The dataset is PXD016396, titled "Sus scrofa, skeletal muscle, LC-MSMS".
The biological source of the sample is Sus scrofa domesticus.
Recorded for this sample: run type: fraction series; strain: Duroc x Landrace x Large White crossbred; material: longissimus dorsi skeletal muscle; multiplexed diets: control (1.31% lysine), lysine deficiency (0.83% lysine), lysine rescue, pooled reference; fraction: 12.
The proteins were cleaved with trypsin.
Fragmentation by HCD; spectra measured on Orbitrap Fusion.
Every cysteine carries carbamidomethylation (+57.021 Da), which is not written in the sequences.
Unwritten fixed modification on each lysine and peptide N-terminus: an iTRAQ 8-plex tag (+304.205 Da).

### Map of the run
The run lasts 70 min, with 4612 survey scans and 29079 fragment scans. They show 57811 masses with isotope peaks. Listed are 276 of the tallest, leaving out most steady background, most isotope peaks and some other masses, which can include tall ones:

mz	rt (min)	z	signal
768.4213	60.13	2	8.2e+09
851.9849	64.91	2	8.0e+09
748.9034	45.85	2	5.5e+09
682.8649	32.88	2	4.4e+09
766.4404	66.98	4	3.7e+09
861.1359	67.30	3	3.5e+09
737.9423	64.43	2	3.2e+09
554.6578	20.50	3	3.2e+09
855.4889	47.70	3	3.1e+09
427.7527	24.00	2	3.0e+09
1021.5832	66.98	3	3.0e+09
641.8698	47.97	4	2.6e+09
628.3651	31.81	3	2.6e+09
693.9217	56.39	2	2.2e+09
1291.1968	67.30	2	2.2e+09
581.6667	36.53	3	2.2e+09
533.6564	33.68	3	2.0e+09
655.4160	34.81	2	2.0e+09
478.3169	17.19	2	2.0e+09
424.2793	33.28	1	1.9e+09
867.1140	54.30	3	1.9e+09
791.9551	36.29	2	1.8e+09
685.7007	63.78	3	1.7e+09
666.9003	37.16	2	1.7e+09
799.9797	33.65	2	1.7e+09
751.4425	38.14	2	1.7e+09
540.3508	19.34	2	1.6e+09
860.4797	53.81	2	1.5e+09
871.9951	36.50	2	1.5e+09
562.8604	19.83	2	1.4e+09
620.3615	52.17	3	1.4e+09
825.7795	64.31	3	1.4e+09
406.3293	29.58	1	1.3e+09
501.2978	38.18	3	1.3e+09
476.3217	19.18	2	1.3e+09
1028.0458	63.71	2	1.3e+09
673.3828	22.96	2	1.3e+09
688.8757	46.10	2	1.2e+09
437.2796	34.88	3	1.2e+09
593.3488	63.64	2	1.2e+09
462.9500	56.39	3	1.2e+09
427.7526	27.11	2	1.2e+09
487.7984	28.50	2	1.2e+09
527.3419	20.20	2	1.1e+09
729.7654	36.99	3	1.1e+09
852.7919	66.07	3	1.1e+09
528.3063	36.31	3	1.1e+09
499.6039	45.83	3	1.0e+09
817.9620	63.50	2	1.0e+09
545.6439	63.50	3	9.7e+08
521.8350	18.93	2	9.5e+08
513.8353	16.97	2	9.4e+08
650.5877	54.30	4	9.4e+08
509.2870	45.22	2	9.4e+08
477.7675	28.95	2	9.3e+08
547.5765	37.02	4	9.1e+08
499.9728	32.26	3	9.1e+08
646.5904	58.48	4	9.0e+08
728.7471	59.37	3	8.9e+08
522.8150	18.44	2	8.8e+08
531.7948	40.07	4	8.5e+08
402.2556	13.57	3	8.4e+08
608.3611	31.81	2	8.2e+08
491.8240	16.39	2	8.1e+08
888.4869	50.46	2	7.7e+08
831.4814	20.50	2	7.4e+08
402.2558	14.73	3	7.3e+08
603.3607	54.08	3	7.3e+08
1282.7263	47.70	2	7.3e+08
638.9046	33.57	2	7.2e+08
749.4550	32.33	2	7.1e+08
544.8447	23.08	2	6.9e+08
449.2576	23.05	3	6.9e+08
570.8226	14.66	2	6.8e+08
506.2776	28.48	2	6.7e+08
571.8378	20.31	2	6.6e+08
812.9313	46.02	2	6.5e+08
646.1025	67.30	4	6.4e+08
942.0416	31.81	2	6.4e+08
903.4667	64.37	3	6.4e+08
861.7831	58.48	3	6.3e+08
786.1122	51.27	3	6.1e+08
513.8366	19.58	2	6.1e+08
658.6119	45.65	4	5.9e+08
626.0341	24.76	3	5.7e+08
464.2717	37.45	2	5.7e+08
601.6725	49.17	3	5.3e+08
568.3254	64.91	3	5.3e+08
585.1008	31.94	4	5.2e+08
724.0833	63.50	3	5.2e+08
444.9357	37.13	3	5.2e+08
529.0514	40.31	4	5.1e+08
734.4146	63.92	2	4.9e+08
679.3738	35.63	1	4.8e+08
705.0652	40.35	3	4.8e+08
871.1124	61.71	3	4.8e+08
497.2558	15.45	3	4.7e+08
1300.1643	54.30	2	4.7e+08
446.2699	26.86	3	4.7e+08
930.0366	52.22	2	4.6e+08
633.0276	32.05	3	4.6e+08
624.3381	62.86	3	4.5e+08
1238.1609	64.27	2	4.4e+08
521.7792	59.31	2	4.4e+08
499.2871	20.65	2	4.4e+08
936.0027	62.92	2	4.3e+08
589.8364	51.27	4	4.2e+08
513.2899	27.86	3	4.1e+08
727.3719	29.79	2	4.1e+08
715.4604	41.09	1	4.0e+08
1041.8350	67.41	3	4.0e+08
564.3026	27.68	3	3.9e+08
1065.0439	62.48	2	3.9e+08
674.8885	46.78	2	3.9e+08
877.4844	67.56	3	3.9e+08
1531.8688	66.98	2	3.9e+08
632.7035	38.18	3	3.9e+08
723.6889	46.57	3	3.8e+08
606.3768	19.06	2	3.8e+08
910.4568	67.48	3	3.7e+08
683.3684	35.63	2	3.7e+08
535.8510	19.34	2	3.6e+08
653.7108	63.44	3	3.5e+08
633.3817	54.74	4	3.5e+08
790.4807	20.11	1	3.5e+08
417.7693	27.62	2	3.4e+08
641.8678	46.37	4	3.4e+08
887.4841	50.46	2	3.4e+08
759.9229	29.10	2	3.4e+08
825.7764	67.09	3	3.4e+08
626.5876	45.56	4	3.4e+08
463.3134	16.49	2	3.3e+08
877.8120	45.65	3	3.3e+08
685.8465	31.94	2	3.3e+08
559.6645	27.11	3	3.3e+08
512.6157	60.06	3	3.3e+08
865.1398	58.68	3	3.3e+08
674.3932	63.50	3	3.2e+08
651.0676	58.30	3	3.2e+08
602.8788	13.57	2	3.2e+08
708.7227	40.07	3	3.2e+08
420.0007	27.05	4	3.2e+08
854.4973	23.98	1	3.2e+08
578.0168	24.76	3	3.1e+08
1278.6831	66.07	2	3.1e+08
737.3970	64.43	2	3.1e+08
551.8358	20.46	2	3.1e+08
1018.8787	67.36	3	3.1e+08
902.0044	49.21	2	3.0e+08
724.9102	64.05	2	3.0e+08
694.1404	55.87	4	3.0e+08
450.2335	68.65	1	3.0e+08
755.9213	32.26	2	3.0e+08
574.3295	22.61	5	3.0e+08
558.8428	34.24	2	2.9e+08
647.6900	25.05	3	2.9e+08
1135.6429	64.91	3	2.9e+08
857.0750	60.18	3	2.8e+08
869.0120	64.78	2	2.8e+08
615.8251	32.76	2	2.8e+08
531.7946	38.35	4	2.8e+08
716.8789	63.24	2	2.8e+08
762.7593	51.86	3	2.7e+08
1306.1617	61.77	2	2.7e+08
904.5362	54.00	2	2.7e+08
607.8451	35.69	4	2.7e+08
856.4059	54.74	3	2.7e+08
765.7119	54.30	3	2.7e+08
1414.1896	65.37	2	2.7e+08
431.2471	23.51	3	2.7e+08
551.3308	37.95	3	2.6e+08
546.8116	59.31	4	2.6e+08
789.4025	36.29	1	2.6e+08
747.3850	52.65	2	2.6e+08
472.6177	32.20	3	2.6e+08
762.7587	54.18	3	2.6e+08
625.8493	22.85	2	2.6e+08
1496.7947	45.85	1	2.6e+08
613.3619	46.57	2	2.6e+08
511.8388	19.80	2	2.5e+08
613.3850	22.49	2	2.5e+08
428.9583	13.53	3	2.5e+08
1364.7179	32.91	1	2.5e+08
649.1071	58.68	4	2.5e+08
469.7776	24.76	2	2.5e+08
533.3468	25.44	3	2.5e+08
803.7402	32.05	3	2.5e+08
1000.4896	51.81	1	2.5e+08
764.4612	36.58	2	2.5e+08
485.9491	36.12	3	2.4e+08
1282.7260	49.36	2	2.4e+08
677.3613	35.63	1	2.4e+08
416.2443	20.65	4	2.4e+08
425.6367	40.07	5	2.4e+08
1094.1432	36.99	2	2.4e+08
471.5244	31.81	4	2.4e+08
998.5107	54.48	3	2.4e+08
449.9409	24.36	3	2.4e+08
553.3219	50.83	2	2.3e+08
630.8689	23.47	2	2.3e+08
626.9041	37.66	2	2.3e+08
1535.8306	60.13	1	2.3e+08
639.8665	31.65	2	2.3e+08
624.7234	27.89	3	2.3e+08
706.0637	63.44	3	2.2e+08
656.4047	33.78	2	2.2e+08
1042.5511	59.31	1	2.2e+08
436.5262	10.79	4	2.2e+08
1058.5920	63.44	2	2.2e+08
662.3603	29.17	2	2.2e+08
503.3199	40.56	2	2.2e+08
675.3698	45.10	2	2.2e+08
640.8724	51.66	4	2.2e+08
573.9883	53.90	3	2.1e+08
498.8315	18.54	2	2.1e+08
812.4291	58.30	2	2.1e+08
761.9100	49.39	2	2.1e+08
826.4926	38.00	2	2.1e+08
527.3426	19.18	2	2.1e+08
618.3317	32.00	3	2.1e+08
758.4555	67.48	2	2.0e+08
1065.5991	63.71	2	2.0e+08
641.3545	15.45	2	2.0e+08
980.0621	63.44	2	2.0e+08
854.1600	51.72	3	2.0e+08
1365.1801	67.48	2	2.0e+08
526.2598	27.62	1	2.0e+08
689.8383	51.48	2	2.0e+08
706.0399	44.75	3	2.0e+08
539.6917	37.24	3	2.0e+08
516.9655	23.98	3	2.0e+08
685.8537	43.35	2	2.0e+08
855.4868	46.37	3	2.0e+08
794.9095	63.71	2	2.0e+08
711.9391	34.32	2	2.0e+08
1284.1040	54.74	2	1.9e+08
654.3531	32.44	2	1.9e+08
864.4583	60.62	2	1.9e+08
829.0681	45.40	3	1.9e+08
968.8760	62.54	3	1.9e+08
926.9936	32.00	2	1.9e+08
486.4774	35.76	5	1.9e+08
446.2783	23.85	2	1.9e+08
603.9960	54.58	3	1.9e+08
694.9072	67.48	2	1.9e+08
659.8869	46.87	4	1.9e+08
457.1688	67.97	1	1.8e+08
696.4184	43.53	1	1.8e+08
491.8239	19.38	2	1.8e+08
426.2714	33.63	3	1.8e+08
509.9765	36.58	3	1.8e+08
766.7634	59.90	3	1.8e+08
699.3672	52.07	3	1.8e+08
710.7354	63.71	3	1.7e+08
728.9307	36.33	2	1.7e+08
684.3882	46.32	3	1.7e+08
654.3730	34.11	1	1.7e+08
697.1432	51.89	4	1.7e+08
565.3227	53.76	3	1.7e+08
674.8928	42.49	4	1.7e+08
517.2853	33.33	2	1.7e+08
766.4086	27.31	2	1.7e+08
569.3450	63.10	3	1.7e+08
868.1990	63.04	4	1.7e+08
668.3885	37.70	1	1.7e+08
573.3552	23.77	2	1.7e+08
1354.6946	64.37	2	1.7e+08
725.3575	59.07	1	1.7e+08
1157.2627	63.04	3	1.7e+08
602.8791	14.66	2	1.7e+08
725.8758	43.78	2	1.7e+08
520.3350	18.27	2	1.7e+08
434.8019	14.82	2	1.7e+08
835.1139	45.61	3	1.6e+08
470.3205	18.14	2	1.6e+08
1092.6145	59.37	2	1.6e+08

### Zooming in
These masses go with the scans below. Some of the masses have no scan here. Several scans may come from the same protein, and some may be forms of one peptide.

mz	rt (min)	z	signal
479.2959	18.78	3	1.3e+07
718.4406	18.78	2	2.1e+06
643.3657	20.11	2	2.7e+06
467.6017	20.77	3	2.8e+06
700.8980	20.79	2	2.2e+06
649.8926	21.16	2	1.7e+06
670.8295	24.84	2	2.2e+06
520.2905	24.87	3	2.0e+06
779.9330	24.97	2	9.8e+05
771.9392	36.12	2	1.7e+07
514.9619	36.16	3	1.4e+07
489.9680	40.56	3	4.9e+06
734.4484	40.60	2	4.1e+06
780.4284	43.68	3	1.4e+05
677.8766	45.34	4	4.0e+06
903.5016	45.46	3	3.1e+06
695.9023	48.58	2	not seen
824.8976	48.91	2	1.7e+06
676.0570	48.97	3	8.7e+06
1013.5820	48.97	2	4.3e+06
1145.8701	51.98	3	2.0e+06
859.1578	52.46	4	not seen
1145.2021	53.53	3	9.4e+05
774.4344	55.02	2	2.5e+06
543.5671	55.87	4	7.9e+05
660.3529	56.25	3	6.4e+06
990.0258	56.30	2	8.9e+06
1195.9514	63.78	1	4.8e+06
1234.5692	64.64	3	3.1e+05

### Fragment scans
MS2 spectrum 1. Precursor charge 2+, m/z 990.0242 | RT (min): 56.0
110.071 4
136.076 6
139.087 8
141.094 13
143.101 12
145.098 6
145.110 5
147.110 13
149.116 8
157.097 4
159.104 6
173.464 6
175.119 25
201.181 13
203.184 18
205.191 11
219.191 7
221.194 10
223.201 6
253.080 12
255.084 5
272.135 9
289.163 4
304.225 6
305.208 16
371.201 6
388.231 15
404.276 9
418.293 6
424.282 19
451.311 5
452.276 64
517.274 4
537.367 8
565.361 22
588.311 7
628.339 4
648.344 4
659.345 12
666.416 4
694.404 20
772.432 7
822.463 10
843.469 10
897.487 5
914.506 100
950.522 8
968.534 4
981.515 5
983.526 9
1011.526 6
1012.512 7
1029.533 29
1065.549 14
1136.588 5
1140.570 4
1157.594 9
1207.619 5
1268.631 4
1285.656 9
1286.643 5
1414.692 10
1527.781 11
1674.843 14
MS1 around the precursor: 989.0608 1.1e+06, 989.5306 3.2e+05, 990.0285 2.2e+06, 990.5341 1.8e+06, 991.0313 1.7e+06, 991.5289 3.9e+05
Peptide: FLEQQN(+0.98)AALAAEVNR - 0.99
Protein: Desmin (DES, P02540)
Assignments: 175.119 y1 | 272.135 y2-NH3 | 289.163 y2 | 371.201 y3-NH3 | 388.231 y3 | 424.282 a1 | 452.276 b1 | 517.274 y4 | 537.367 a2 | 565.361 b2 | 588.311 y5 | 659.345 y6 | 666.416 a3 | 694.404 b3 | 772.432 y7 | 822.463 b4 | 843.469 y8 | 897.487 y9-NH3 | 914.506 y9 | 950.522 b5 | 981.515 prec-NH3(2+) | 1011.526 y10-H2O | 1012.512 y10-NH3 | 1029.533 y10 | 1065.549 b6 | 1136.588 b7 | 1140.570 y11-NH3 | 1157.594 y11 | 1207.619 b8 | 1268.631 y12-NH3 | 1285.656 y12 | 1414.692 y13 | 1527.781 y14

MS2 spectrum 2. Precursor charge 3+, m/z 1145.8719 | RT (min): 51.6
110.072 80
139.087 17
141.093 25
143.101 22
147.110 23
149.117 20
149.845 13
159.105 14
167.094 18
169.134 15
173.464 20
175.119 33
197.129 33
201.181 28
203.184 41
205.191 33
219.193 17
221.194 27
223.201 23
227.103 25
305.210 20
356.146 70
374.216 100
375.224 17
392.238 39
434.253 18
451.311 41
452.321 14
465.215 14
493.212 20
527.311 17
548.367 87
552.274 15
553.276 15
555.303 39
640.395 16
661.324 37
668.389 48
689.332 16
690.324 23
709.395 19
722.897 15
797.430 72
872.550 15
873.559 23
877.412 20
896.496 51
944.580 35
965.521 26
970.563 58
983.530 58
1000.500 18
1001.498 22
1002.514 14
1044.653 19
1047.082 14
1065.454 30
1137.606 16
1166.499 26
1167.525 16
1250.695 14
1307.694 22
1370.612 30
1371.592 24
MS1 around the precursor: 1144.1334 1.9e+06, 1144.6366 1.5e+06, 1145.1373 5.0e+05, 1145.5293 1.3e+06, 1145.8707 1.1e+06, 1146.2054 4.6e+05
Peptide: SYIEVSPGLGHM(+15.99)TQQNGFTGMSETADAQR with an M+3 precursor - 0.50 or SYIEVSPGLGHM(+15.99)TQQN(+0.98)GFTGMSETADAQR with an M+2 precursor - 0.45
Deamidation and a 13C precursor both add about 1 Da.
Protein: Synaptopodin 2 (SYNPO2, A0A5G2QHE6)
Assignments for the first candidate: 110.072 imm(H) | 175.119 y1 | 305.210 intact tag | 374.216 y3 | 392.238 b1 | 527.311 a2 | 555.303 b2 | 640.395 a3 | 661.324 y6 | 668.389 b3 | 722.897 b11(2+) | 797.430 b4 | 877.412 y8 | 896.496 b5 | 965.521 b6-H2O | 983.530 b6 | 1065.454 y10 | 1137.606 b8 | 1166.499 y11 | 1250.695 b9 | 1307.694 b10 | 1370.612 y13

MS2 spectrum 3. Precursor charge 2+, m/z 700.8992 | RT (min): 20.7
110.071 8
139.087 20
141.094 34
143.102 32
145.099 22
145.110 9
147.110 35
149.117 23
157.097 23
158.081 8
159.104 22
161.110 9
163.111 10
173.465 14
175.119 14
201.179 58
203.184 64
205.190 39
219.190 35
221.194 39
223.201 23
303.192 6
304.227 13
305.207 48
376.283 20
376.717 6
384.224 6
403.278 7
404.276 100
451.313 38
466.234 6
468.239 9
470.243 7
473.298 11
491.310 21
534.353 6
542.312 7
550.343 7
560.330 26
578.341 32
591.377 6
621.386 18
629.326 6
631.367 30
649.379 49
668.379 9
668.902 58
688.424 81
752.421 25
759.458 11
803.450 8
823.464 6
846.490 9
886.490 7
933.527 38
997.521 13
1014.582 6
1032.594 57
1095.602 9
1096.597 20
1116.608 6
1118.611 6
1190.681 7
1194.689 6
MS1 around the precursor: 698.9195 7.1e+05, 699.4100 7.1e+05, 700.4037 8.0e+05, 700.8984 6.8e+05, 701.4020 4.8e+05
Peptide: VSSAPGM(+15.99)K - 0.99
Protein: Synaptopodin 2 (SYNPO2, A0A5G2QHE6)
Assignments: 376.283 a1 | 376.717 y4(2+) | 404.276 b1 | 451.313 y1 | 473.298 b2-H2O | 491.310 b2 | 534.353 y2-CH4SO | 550.343 a3 | 560.330 b3-H2O | 578.341 b3 | 591.377 y3-CH4SO | 621.386 a4 | 631.367 b4-H2O | 649.379 b4 | 668.902 prec-CH4SO(2+) | 688.424 y4-CH4SO | 752.421 y4 | 759.458 y5-CH4SO | 803.450 b6 | 823.464 y5 | 846.490 y6-CH4SO | 886.490 b7-CH4SO | 933.527 y7-CH4SO | 997.521 y7

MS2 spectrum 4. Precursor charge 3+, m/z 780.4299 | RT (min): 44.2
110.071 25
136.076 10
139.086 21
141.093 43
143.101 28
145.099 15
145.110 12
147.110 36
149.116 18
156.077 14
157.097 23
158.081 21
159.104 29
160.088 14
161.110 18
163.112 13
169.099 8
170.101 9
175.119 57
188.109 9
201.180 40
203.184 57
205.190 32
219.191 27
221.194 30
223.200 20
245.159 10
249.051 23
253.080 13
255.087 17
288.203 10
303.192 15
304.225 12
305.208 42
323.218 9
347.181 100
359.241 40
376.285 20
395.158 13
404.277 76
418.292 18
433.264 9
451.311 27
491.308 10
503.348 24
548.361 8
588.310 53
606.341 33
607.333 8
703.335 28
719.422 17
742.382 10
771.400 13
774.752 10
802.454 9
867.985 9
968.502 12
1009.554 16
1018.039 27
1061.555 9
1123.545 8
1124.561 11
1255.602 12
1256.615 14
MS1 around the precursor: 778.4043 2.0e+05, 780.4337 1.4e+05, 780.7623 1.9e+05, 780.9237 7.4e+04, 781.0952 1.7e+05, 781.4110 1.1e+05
Peptide: VSDLTQAANKN(+0.98)NDALR - 0.98
Protein: Desmin (DES, P02540)
Assignments: 175.119 y1 | 288.203 y2 | 359.241 y3 | 376.285 a1 | 404.277 b1 | 491.308 b2 | 588.310 y5 | 606.341 b3 | 703.335 y6 | 719.422 b4 | 774.752 prec-NH3(3+) | 802.454 b5-H2O | 867.985 b11-NH3(2+) | 968.502 y15(2+) | 1018.039 b14-NH3(2+)

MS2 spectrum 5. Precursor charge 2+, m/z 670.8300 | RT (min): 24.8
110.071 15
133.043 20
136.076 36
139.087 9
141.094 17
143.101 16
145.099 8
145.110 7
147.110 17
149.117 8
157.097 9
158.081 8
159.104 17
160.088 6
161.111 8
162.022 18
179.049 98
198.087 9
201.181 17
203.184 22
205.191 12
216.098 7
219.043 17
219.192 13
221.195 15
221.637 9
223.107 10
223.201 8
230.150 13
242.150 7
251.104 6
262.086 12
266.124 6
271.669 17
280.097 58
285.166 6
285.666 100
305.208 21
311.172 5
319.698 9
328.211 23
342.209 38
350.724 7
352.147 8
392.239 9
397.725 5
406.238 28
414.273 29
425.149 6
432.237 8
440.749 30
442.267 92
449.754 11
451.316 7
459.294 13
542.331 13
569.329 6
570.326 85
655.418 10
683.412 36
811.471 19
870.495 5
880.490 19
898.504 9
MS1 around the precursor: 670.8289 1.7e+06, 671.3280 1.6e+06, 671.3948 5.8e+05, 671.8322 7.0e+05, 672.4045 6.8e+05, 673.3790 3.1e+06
Peptide: HQIQSYTC - 0.99
Protein: Desmin (DES, P02540)
Assignments: 110.071 imm(H) | 133.043 imm(C(cam)) | 136.076 imm(Y) | 179.049 y1 | 198.087 int(QS-H2O) | 216.098 int(QS) | 223.107 int(SY-CO) | 242.150 int(QI) | 251.104 int(SY) | 262.086 y2-H2O | 280.097 y2 | 352.147 int(SYT) | 397.725 b4-NH3(2+) | 406.238 b4(2+) | 414.273 a1 | 425.149 y3-H2O | 440.749 b5-H2O(2+) | 442.267 b1 | 449.754 b5(2+) | 542.331 a2 | 570.326 b2 | 655.418 a3 | 683.412 b3 | 811.471 b4 | 880.490 b5-H2O | 898.504 b5

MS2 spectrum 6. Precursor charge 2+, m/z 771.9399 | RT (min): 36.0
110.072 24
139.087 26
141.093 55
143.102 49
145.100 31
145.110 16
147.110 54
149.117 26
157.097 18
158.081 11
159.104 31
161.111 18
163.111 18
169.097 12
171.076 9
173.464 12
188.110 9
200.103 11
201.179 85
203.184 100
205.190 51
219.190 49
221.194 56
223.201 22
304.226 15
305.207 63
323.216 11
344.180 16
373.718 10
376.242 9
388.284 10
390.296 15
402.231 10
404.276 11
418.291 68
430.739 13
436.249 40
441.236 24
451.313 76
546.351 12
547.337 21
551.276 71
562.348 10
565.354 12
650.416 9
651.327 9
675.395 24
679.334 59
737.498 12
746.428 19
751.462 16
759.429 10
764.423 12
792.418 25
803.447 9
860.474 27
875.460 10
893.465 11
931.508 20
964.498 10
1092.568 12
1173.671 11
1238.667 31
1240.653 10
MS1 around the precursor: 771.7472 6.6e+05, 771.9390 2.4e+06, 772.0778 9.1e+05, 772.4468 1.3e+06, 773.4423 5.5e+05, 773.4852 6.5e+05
Peptide: MDQITAQK - 0.99
Protein: Synaptopodin 2 (SYNPO2, A0A5G2QHE6)
Assignments: 436.249 b1 | 451.313 y1 | 551.276 b2 | 562.348 y2-NH3 | 650.416 y3 | 651.327 a3 | 679.334 b3 | 751.462 y4 | 764.423 a4 | 792.418 b4 | 875.460 b5-H2O | 893.465 b5 | 964.498 b6 | 1092.568 b7

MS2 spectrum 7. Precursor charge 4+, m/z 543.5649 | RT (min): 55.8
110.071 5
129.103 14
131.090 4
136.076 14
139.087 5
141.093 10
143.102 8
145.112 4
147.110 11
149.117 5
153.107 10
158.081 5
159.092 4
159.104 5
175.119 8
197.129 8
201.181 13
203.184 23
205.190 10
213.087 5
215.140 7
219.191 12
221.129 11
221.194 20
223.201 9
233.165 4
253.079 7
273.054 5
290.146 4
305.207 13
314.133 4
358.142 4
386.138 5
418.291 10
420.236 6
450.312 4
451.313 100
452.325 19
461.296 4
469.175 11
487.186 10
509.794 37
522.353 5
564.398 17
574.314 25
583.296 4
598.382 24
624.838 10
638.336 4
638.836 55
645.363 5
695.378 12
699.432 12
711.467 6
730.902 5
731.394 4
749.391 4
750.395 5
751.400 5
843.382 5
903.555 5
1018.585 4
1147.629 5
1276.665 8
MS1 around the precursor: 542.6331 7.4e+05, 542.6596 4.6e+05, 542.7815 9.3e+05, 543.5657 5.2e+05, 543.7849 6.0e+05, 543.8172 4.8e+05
Peptide: RIESLN(+0.98)EEIAFLK - 0.98
Protein: Desmin (DES, P02540)
Assignments: 451.313 y1 | 509.794 b6(2+) | 564.398 y2 | 574.314 b7(2+) | 638.836 b8(2+) | 695.378 b9(2+) | 711.467 y3 | 730.902 b10(2+) | 903.555 b5 | 1018.585 b6 | 1147.629 b7 | 1276.665 b8

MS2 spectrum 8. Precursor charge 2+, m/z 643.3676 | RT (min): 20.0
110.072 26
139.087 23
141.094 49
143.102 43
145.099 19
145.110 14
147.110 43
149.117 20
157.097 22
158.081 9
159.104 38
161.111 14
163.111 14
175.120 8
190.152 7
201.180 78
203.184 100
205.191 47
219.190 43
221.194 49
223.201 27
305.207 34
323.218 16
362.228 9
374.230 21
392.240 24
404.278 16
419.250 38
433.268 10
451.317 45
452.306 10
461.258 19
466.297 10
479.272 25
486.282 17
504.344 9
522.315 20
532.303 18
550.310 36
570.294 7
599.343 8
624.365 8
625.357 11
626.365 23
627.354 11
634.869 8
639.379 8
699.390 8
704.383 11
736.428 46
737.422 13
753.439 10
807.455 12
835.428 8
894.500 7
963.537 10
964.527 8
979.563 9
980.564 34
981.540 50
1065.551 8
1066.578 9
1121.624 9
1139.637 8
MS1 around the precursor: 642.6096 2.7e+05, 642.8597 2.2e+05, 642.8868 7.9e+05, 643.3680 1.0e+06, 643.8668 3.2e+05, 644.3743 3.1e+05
Peptide: SSAPGMK - 0.99
Protein: Synaptopodin 2 (SYNPO2, A0A5G2QHE6)
Assignments: 392.240 b1 | 451.317 y1 | 461.258 b2-H2O | 479.272 b2 | 522.315 a3 | 532.303 b3-H2O | 550.310 b3 | 634.869 prec-NH3(2+) | 639.379 y3 | 704.383 b5 | 736.428 y4 | 807.455 y5 | 835.428 b6 | 894.500 y6

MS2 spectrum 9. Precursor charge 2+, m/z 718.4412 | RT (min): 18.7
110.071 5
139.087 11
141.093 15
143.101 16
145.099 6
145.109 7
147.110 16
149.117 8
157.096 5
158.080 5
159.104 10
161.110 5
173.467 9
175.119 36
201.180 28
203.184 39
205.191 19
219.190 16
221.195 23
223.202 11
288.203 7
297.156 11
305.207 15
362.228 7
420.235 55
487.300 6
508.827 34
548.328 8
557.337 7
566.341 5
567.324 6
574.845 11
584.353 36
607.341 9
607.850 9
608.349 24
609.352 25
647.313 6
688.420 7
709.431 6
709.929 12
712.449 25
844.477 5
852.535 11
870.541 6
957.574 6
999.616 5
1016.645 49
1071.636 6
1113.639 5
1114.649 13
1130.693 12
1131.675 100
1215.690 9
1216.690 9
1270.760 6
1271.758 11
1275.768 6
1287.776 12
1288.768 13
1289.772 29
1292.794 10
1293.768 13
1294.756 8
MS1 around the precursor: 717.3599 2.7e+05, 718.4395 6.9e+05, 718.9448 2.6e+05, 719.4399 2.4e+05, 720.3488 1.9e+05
Peptide: DKPAQIR - 0.90
Protein: T-complex protein 1 subunit delta (CCT4, A0A8D0WWU0)
Assignments: 175.119 y1 | 288.203 y2 | 297.156 int(PAQ) | 420.235 b1 | 487.300 y4 | 508.827 y6(2+) | 566.341 b5-NH3(2+) | 567.324 y5-NH3 | 574.845 b5(2+) | 584.353 y5 | 709.431 prec-H2O(2+) | 709.929 prec-NH3(2+) | 852.535 b2 | 999.616 y6-NH3 | 1016.645 y6 | 1130.693 b5-H2O | 1131.675 b5-NH3

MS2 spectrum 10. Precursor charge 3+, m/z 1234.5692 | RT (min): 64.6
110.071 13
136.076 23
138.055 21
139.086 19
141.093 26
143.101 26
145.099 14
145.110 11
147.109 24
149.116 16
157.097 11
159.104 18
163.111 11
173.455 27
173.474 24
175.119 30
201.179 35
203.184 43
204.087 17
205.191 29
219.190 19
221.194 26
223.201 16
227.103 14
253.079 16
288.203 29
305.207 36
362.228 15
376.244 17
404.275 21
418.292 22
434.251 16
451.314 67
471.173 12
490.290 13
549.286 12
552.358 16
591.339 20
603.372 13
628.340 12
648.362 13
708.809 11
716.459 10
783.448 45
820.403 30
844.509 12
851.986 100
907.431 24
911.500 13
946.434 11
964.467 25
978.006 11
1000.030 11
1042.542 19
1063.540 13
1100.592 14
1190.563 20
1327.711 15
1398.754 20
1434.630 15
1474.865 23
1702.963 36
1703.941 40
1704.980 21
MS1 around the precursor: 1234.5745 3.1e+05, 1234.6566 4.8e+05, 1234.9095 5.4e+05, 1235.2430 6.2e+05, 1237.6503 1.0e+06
Peptide: GTGAGGDSGPEEDYLSLGAEACNFMQGSSTK - 0.90
Protein: Synaptopodin 2 (SYNPO2, A0A5G2QHE6)
Assignments: 136.076 imm(Y) | 362.228 b1 | 451.314 y1 | 552.358 y2 | 591.339 b4 | 648.362 b5 | 783.448 y5 | 820.403 b7 | 907.431 b8 | 911.500 y6 | 946.434 b9-H2O | 964.467 b9 | 1042.542 y7 | 1190.563 b11 | 1434.630 b13

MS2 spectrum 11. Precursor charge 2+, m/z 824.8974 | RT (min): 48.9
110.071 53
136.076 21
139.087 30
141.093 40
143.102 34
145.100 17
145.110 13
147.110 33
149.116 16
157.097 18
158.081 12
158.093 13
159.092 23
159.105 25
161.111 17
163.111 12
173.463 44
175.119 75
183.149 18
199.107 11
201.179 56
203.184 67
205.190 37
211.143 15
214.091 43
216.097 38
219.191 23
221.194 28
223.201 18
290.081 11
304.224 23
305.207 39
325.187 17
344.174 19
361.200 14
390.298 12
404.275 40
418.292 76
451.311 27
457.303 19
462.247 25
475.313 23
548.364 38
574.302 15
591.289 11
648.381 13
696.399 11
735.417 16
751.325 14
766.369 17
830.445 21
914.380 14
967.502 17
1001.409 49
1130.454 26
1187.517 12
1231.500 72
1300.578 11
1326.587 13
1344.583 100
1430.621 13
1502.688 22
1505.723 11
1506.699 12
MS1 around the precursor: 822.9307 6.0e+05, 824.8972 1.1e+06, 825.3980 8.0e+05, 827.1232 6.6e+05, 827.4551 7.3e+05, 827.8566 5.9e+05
Peptide: LTESYCETWR - 0.99
Protein: Collagen alpha-1(XVIII) chain (COL18A1, A0A286ZIL9)
Assignments: 136.076 imm(Y) | 158.093 y1-NH3 | 159.092 imm(W) | 175.119 y1 | 344.174 y2-NH3 | 361.200 y2 | 390.298 a1 | 418.292 b1 | 462.247 y3 | 591.289 y4 | 648.381 b3 | 735.417 b4 | 751.325 y5 | 914.380 y6 | 1001.409 y7 | 1130.454 y8 | 1231.500 y9

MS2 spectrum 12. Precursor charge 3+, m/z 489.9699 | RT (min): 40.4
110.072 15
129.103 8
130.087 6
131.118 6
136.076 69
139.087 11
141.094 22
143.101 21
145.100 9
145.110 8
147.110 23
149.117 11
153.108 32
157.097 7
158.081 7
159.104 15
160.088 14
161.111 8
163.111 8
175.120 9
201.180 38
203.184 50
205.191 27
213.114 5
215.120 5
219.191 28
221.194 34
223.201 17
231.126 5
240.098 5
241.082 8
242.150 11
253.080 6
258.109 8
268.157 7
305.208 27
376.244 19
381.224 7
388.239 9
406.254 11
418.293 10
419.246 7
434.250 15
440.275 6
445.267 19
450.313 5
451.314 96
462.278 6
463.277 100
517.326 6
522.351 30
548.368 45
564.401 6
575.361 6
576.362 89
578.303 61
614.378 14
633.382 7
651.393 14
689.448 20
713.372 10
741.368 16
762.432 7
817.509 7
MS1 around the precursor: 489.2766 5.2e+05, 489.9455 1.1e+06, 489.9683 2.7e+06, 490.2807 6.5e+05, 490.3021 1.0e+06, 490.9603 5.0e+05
Peptide: TGILQEAK - 0.99
Protein: Synaptopodin 2 (SYNPO2, A0A5G2QHE6)
Assignments: 305.208 intact tag | 381.224 y4-H2O(2+) | 406.254 b1 | 445.267 b2-H2O | 451.314 y1 | 463.277 b2 | 522.351 y2 | 548.368 a3 | 576.362 b3 | 633.382 y3-H2O | 651.393 y3 | 689.448 b4 | 762.432 y4-NH3 | 817.509 b5

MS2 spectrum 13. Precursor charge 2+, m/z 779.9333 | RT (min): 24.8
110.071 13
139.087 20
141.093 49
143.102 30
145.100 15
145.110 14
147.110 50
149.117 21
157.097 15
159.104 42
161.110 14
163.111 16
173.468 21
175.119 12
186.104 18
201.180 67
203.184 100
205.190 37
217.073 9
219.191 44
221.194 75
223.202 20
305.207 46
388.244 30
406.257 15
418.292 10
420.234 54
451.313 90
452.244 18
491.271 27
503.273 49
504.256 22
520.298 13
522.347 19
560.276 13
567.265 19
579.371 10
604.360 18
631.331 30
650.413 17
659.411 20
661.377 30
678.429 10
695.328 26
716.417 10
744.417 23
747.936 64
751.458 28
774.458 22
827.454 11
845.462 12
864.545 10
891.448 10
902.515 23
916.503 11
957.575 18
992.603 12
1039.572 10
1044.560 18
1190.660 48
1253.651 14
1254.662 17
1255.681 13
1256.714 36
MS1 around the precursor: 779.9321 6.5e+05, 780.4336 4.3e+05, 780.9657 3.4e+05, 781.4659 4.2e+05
Against scan 6, the neutral mass is about 15.99 Da heavier. The peaks in common include scan 6's y1, y3 and y4. Shifted by that mass: that scan's b1 to 452.244, b2 to 567.265, b3 to 695.328.
Peptide: M(+15.99)DQITAQK - 0.90
Protein: Synaptopodin 2 (SYNPO2, A0A5G2QHE6)
Assignments: 451.313 y1 | 452.244 b1 | 503.273 b2-CH4SO | 567.265 b2 | 579.371 y2 | 631.331 b3-CH4SO | 650.413 y3 | 695.328 b3 | 744.417 b4-CH4SO | 747.936 prec-CH4SO(2+) | 751.458 y4 | 845.462 b5-CH4SO | 864.545 y5 | 891.448 b5-H2O | 916.503 b6-CH4SO | 992.603 y6 | 1044.560 b7-CH4SO

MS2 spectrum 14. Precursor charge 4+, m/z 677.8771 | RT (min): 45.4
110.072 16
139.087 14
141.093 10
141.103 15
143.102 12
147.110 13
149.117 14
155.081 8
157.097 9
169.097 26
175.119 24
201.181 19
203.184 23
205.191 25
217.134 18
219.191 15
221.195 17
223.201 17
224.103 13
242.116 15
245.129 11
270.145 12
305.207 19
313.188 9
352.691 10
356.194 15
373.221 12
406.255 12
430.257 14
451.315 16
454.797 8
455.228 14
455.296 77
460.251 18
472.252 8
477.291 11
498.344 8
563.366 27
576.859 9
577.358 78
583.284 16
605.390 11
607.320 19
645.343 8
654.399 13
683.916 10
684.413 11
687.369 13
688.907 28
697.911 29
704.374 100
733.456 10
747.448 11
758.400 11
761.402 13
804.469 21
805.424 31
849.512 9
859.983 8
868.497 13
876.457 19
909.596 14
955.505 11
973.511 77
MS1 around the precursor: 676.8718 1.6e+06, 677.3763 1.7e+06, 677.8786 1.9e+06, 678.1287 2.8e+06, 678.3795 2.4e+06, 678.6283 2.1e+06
Peptide: TAKPFPGSVNQPATPFSPTR - 0.99
Protein: Synaptopodin 2 (SYNPO2, A0A5G2QHE6)
Assignments: 141.103 int(PA-CO) | 155.081 int(PG) | 169.097 int(PA) | 175.119 y1 | 217.134 int(PF-CO) | 245.129 int(PF) | 270.145 int(PAT) | 352.691 y6(2+) | 356.194 y3-NH3 | 373.221 y3 | 406.255 b1 | 455.296 b3(2+) | 460.251 y4 | 477.291 b2 | 577.358 b5(2+) | 583.284 int(PGSVNQ) | 607.320 y5 | 654.399 b7(2+) | 688.907 b8-H2O(2+) | 697.911 b8(2+) | 704.374 y6 | 747.448 b9(2+) | 804.469 b10(2+) | 805.424 y7 | 859.983 b11-NH3(2+) | 868.497 b11(2+) | 876.457 y8 | 909.596 b3 | 955.505 y9-H2O | 973.511 y9

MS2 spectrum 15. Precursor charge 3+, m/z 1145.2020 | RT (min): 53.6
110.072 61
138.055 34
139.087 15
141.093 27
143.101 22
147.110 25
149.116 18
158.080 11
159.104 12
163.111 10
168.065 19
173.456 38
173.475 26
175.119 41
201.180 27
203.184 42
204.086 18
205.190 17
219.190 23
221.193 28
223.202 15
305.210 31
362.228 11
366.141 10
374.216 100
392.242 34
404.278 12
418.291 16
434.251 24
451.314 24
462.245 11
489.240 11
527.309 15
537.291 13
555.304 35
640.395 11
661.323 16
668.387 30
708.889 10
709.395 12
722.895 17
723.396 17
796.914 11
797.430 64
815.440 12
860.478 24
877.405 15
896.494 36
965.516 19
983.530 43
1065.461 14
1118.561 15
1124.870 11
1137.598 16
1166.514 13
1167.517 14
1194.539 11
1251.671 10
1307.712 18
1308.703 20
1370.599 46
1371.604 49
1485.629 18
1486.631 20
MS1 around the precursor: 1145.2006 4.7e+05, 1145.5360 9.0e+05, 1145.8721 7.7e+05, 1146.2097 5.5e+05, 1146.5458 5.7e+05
Peptide: SYIEVSPGLGHM(+15.99)TQQN(+0.98)GFTGMSETADAQR - 0.90
Protein: Synaptopodin 2 (SYNPO2, A0A5G2QHE6)
Assignments: 110.072 imm(H) | 175.119 y1 | 305.210 intact tag | 374.216 y3 | 392.242 b1 | 462.245 int(PGLGH) | 489.240 y4 | 527.309 a2 | 537.291 b2-H2O | 555.304 b2 | 640.395 a3 | 661.323 y6 | 668.387 b3 | 722.895 b11(2+) | 723.396 b11(2+) isotope | 797.430 b4 | 877.405 y8 | 896.494 b5 | 965.516 b6-H2O | 983.530 b6 | 1065.461 y10 | 1137.598 b8 | 1166.514 y11 | 1167.517 y11 isotope | 1307.712 b10 | 1370.599 y13 | 1371.604 y13 isotope | 1485.629 y14 | 1486.631 y14 isotope

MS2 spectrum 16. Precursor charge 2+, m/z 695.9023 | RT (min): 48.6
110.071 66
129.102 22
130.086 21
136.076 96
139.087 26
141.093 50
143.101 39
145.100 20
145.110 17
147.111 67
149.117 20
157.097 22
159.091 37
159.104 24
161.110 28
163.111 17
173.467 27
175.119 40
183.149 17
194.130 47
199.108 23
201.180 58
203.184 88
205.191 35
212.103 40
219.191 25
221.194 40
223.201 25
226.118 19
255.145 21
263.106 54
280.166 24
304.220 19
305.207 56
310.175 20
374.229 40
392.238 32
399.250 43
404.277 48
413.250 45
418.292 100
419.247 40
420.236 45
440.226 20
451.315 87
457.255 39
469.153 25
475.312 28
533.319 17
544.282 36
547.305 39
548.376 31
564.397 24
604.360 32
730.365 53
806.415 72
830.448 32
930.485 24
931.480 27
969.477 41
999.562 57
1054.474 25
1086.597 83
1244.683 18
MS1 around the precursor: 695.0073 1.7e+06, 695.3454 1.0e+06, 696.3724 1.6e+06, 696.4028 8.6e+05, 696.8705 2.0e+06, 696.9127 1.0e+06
Peptide: SPLSSPVFPR - 0.35
Protein: Desmin (DES, P02540), if the peptide is right
Assignments: 175.119 y1 | 255.145 y2-NH3 | 392.238 b1 | 419.247 y3 | 999.562 y9

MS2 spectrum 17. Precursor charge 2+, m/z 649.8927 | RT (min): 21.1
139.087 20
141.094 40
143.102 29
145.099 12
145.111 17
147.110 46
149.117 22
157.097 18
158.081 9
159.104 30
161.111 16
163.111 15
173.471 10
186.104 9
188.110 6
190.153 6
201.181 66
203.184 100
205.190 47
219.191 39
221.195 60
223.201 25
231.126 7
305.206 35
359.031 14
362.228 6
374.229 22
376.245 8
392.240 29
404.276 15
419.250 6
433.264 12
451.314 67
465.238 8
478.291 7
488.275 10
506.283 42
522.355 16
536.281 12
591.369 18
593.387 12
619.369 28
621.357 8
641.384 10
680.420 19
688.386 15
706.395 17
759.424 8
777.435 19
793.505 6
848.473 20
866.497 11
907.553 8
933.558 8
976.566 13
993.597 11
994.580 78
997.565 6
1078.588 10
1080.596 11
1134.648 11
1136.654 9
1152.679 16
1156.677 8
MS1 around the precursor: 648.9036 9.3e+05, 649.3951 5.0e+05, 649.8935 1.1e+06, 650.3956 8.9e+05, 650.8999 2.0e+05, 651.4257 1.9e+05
Peptide: SNISAAK - 0.99
Protein: T-complex protein 1 subunit delta (CCT4, A0A8D0WWU0)
Assignments: 392.240 b1 | 451.314 y1 | 478.291 a2 | 488.275 b2-H2O | 506.283 b2 | 522.355 y2 | 591.369 a3 | 593.387 y3 | 619.369 b3 | 641.384 prec-NH3(2+) | 680.420 y4 | 688.386 b4-H2O | 706.395 b4 | 759.424 b5-H2O | 777.435 b5 | 793.505 y5 | 848.473 b6 | 907.553 y6

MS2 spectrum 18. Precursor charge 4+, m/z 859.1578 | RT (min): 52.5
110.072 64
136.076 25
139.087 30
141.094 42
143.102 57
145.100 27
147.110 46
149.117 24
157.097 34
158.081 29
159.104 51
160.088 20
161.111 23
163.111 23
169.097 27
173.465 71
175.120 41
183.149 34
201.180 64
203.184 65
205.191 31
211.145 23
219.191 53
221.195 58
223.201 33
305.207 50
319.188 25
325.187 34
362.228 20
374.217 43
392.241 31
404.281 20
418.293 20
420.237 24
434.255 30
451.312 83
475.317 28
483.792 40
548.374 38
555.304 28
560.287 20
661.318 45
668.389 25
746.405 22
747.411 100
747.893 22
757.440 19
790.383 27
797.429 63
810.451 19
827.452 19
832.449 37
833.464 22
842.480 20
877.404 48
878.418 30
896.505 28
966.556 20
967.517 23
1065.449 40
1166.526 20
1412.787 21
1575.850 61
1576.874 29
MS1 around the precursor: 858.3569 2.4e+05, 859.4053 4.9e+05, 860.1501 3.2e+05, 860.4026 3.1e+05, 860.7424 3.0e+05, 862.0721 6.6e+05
Peptide: SYIEVSP(+15.99)GLGHMTQQNGFTGMSETADAQR with an M+1 precursor - 0.75 or SYIEVSPGLGHM(+15.99)TQQNGFTGMSETADAQR with an M+1 precursor - 0.10
The fragments leave the site open.
Protein: Synaptopodin 2 (SYNPO2, A0A5G2QHE6)
Assignments for the first candidate: 110.072 imm(H) | 136.076 imm(Y) | 175.120 y1 | 374.217 y3 | 392.241 b1 | 555.304 b2 | 560.287 y5 | 661.318 y6 | 668.389 b3 | 790.383 y7 | 797.429 b4 | 877.404 y8 | 896.505 b5 | 1065.449 y10 | 1166.526 y11

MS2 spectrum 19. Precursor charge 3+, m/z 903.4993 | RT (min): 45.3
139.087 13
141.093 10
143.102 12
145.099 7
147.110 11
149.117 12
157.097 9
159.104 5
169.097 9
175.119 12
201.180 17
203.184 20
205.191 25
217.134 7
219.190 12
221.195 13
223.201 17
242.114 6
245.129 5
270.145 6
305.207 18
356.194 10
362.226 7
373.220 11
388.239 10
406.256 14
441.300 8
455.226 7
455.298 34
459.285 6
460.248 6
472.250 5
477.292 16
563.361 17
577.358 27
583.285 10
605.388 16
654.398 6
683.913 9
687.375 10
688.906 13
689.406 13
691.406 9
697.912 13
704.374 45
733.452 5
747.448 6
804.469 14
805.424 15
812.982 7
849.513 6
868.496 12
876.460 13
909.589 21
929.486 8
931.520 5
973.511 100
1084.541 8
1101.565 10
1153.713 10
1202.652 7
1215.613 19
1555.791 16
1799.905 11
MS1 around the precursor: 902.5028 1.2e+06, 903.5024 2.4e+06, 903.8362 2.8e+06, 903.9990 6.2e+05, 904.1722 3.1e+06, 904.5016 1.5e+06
The same neutral mass as scan 14, at another charge and at about the same time. Recurring here: scan 14's b11(2+), y1, y3, y4, y6, y7, y8 and y9.
Peptide: TAKPFPGSVNQPATPFSPTR - 0.99
Protein: Synaptopodin 2 (SYNPO2, A0A5G2QHE6)
Assignments: 169.097 int(PA) | 175.119 y1 | 217.134 int(PF-CO) | 242.114 int(PGS) | 245.129 int(PF) | 270.145 int(PAT) | 356.194 y3-NH3 | 373.220 y3 | 406.256 b1 | 455.226 int(PGSVN) | 455.298 b3(2+) | 459.285 b2-H2O | 460.248 y4 | 477.292 b2 | 577.358 b5(2+) | 583.285 int(PGSVNQ) | 654.398 b7(2+) | 688.906 b8-H2O(2+) | 689.406 b8-NH3(2+) | 697.912 b8(2+) | 704.374 y6 | 747.448 b9(2+) | 804.469 b10(2+) | 805.424 y7 | 868.496 b11(2+) | 876.460 y8 | 909.589 b3 | 973.511 y9 | 1084.541 y10-NH3 | 1101.565 y10 | 1153.713 b5 | 1215.613 y11 | 1555.791 y15 | 1799.905 y17

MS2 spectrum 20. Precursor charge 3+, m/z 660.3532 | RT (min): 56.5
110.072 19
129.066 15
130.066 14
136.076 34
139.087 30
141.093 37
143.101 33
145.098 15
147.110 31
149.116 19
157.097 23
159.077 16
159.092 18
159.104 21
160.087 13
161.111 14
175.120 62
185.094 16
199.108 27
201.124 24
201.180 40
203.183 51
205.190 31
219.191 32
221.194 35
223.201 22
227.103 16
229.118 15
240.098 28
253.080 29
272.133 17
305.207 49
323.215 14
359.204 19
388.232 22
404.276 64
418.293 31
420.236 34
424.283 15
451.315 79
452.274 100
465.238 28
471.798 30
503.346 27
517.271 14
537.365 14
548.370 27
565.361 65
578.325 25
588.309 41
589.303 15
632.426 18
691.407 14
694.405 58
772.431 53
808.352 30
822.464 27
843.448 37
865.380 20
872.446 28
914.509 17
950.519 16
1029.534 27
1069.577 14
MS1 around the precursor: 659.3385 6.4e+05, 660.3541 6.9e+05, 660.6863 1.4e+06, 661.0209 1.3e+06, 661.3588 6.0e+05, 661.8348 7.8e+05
Same neutral mass as scan 1, in a different charge state and at about the same time. Recurring here: scan 1's b5, y1, y3, y4, y5, y7, y9 and y10.
Peptide: FLEQQN(+0.98)AALAAEVNR - 0.95
Protein: Desmin (DES, P02540)
Assignments: 175.120 y1 | 272.133 y2-NH3 | 388.232 y3 | 424.283 a1 | 452.274 b1 | 517.271 y4 | 537.365 a2 | 565.361 b2 | 588.309 y5 | 694.405 b3 | 772.431 y7 | 822.464 b4 | 914.509 y9 | 950.519 b5 | 1029.534 y10

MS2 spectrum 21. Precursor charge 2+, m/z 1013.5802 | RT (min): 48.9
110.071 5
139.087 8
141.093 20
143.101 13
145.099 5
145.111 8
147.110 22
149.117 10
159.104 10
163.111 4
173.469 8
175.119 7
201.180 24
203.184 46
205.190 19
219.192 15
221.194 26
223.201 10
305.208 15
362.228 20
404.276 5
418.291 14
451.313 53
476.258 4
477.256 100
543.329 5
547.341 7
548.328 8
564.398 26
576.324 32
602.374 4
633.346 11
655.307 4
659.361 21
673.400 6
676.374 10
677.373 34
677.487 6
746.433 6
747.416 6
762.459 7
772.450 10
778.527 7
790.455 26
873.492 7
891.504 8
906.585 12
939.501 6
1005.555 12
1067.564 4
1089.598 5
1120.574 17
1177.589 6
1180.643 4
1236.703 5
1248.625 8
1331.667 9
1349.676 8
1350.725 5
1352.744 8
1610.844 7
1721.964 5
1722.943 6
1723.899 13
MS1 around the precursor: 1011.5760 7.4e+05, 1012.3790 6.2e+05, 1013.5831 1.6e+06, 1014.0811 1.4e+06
Peptide: GDVTITNDGATILK - 0.99
Protein: T-complex protein 1 subunit delta (CCT4, A0A8D0WWU0)
Assignments: 305.208 intact tag | 362.228 b1 | 451.313 y1 | 477.256 b2 | 548.328 a3 | 564.398 y2 | 576.324 b3 | 659.361 b4-H2O | 677.373 b4 | 677.487 y3 | 762.459 a5 | 772.450 b5-H2O | 778.527 y4 | 790.455 b5 | 873.492 b6-H2O | 891.504 b6 | 906.585 y6 | 1005.555 b7 | 1120.574 b8 | 1177.589 b9 | 1236.703 y9 | 1248.625 b10 | 1331.667 b11-H2O | 1349.676 b11

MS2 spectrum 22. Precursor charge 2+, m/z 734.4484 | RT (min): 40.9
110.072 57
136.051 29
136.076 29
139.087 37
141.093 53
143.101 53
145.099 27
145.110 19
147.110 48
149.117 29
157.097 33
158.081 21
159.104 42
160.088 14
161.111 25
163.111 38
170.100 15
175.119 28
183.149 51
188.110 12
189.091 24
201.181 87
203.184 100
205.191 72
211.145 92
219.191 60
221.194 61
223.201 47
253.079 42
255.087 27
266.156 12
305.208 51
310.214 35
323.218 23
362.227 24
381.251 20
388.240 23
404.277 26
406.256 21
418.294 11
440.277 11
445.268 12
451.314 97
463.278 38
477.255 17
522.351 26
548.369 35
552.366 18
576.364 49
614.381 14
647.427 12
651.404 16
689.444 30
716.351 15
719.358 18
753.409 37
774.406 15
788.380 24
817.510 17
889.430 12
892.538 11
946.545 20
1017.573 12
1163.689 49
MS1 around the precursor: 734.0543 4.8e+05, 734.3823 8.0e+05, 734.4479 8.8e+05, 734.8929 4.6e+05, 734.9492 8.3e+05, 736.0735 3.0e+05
Same neutral mass as scan 12, at another charge. The peaks in common include that scan's b1, b2, b3, b4, b5, y1 and y2.
Peptide: TGILQEAK - 0.99
Protein: Synaptopodin 2 (SYNPO2, A0A5G2QHE6)
Assignments: 305.208 intact tag | 406.256 b1 | 445.268 b2-H2O | 451.314 y1 | 463.278 b2 | 522.351 y2 | 548.369 a3 | 576.364 b3 | 689.444 b4 | 817.510 b5 | 892.538 y5 | 946.545 b6 | 1017.573 b7

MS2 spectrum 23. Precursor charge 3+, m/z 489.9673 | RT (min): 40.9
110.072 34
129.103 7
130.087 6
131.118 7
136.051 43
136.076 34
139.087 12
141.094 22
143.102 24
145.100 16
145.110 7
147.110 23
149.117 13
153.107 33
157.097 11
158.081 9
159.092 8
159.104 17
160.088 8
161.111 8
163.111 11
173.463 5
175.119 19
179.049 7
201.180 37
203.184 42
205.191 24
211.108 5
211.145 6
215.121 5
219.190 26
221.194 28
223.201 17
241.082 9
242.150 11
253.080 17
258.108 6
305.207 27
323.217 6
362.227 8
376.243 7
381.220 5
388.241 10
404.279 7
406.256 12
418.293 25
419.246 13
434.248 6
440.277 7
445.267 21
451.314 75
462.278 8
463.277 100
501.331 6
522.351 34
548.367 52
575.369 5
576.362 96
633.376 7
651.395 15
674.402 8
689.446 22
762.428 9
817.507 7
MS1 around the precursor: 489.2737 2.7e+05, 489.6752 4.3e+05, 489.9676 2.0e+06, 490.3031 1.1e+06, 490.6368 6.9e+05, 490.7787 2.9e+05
Same neutral mass as scan 22, at another charge and at about the same time. Recurring here: scan 22's b1, b2, b3, b4, b5, y1 and y2.
Peptide: TGILQEAK - 0.99
Protein: Synaptopodin 2 (SYNPO2, A0A5G2QHE6)
Assignments: 381.220 y4-H2O(2+) | 406.256 b1 | 445.267 b2-H2O | 451.314 y1 | 463.277 b2 | 522.351 y2 | 548.367 a3 | 576.362 b3 | 633.376 y3-H2O | 651.395 y3 | 689.446 b4 | 762.428 y4-NH3 | 817.507 b5

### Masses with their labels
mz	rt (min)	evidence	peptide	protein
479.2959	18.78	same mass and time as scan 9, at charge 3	DKPAQIR	CCT4
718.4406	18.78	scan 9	DKPAQIR	CCT4
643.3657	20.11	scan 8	SSAPGMK	SYNPO2
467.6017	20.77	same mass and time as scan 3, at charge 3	VSSAPGM(+15.99)K	SYNPO2
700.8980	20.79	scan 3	VSSAPGM(+15.99)K	SYNPO2
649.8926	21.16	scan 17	SNISAAK	CCT4
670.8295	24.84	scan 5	HQIQSYTC	DES
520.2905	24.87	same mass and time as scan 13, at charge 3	M(+15.99)DQITAQK	SYNPO2
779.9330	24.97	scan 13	M(+15.99)DQITAQK	SYNPO2
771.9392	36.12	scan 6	MDQITAQK	SYNPO2
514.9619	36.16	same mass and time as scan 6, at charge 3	MDQITAQK	SYNPO2
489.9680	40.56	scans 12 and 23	TGILQEAK	SYNPO2
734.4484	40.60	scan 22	TGILQEAK	SYNPO2
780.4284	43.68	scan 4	VSDLTQAANKN(+0.98)NDALR	DES
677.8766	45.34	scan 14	TAKPFPGSVNQPATPFSPTR	SYNPO2
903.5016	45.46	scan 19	TAKPFPGSVNQPATPFSPTR	SYNPO2
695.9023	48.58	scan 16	SPLSSPVFPR (only a guess)	DES, if the peptide is right
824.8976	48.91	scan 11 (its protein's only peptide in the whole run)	LTESYCETWR	COL18A1 (rests on one peptide)
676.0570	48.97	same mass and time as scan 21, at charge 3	GDVTITNDGATILK	CCT4
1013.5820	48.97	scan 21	GDVTITNDGATILK	CCT4
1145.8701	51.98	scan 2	SYIEVSPGLGHM(+15.99)TQQNGFTGMSETADAQR with an M+3 precursor (uncertain)	SYNPO2
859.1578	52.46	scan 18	SYIEVSP(+15.99)GLGHMTQQNGFTGMSETADAQR with an M+1 precursor (site uncertain)	SYNPO2
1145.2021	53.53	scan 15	SYIEVSPGLGHM(+15.99)TQQN(+0.98)GFTGMSETADAQR	SYNPO2
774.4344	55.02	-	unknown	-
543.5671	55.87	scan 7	RIESLN(+0.98)EEIAFLK	DES
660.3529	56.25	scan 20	FLEQQN(+0.98)AALAAEVNR	DES
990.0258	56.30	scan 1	FLEQQN(+0.98)AALAAEVNR	DES
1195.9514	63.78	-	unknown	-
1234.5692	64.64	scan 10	GTGAGGDSGPEEDYLSLGAEACNFMQGSSTK	SYNPO2

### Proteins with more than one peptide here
- Scans 1, 4, 5, 7 and 20: 4 peptides of Desmin (DES, P02540). These scans cover residues 129-143, 229-241, 301-316 and 327-334 of its 471 residues. Scan 16 may belong here too.
- Scans 2, 3, 6, 8, 10, 12, 13, 14, 15, 18, 19, 22 and 23: 7 peptides of Synaptopodin 2 (SYNPO2, A0A5G2QHE6). These scans cover residues 493-500, 544-572, 579-598, 672-679, 713-743 and 987-994 of its 1255 residues.
- Scans 9, 17 and 21: 3 peptides of T-complex protein 1 subunit delta (CCT4, A0A8D0WWU0). These scans cover residues 28-34, 36-42 and 66-79 of its 539 residues.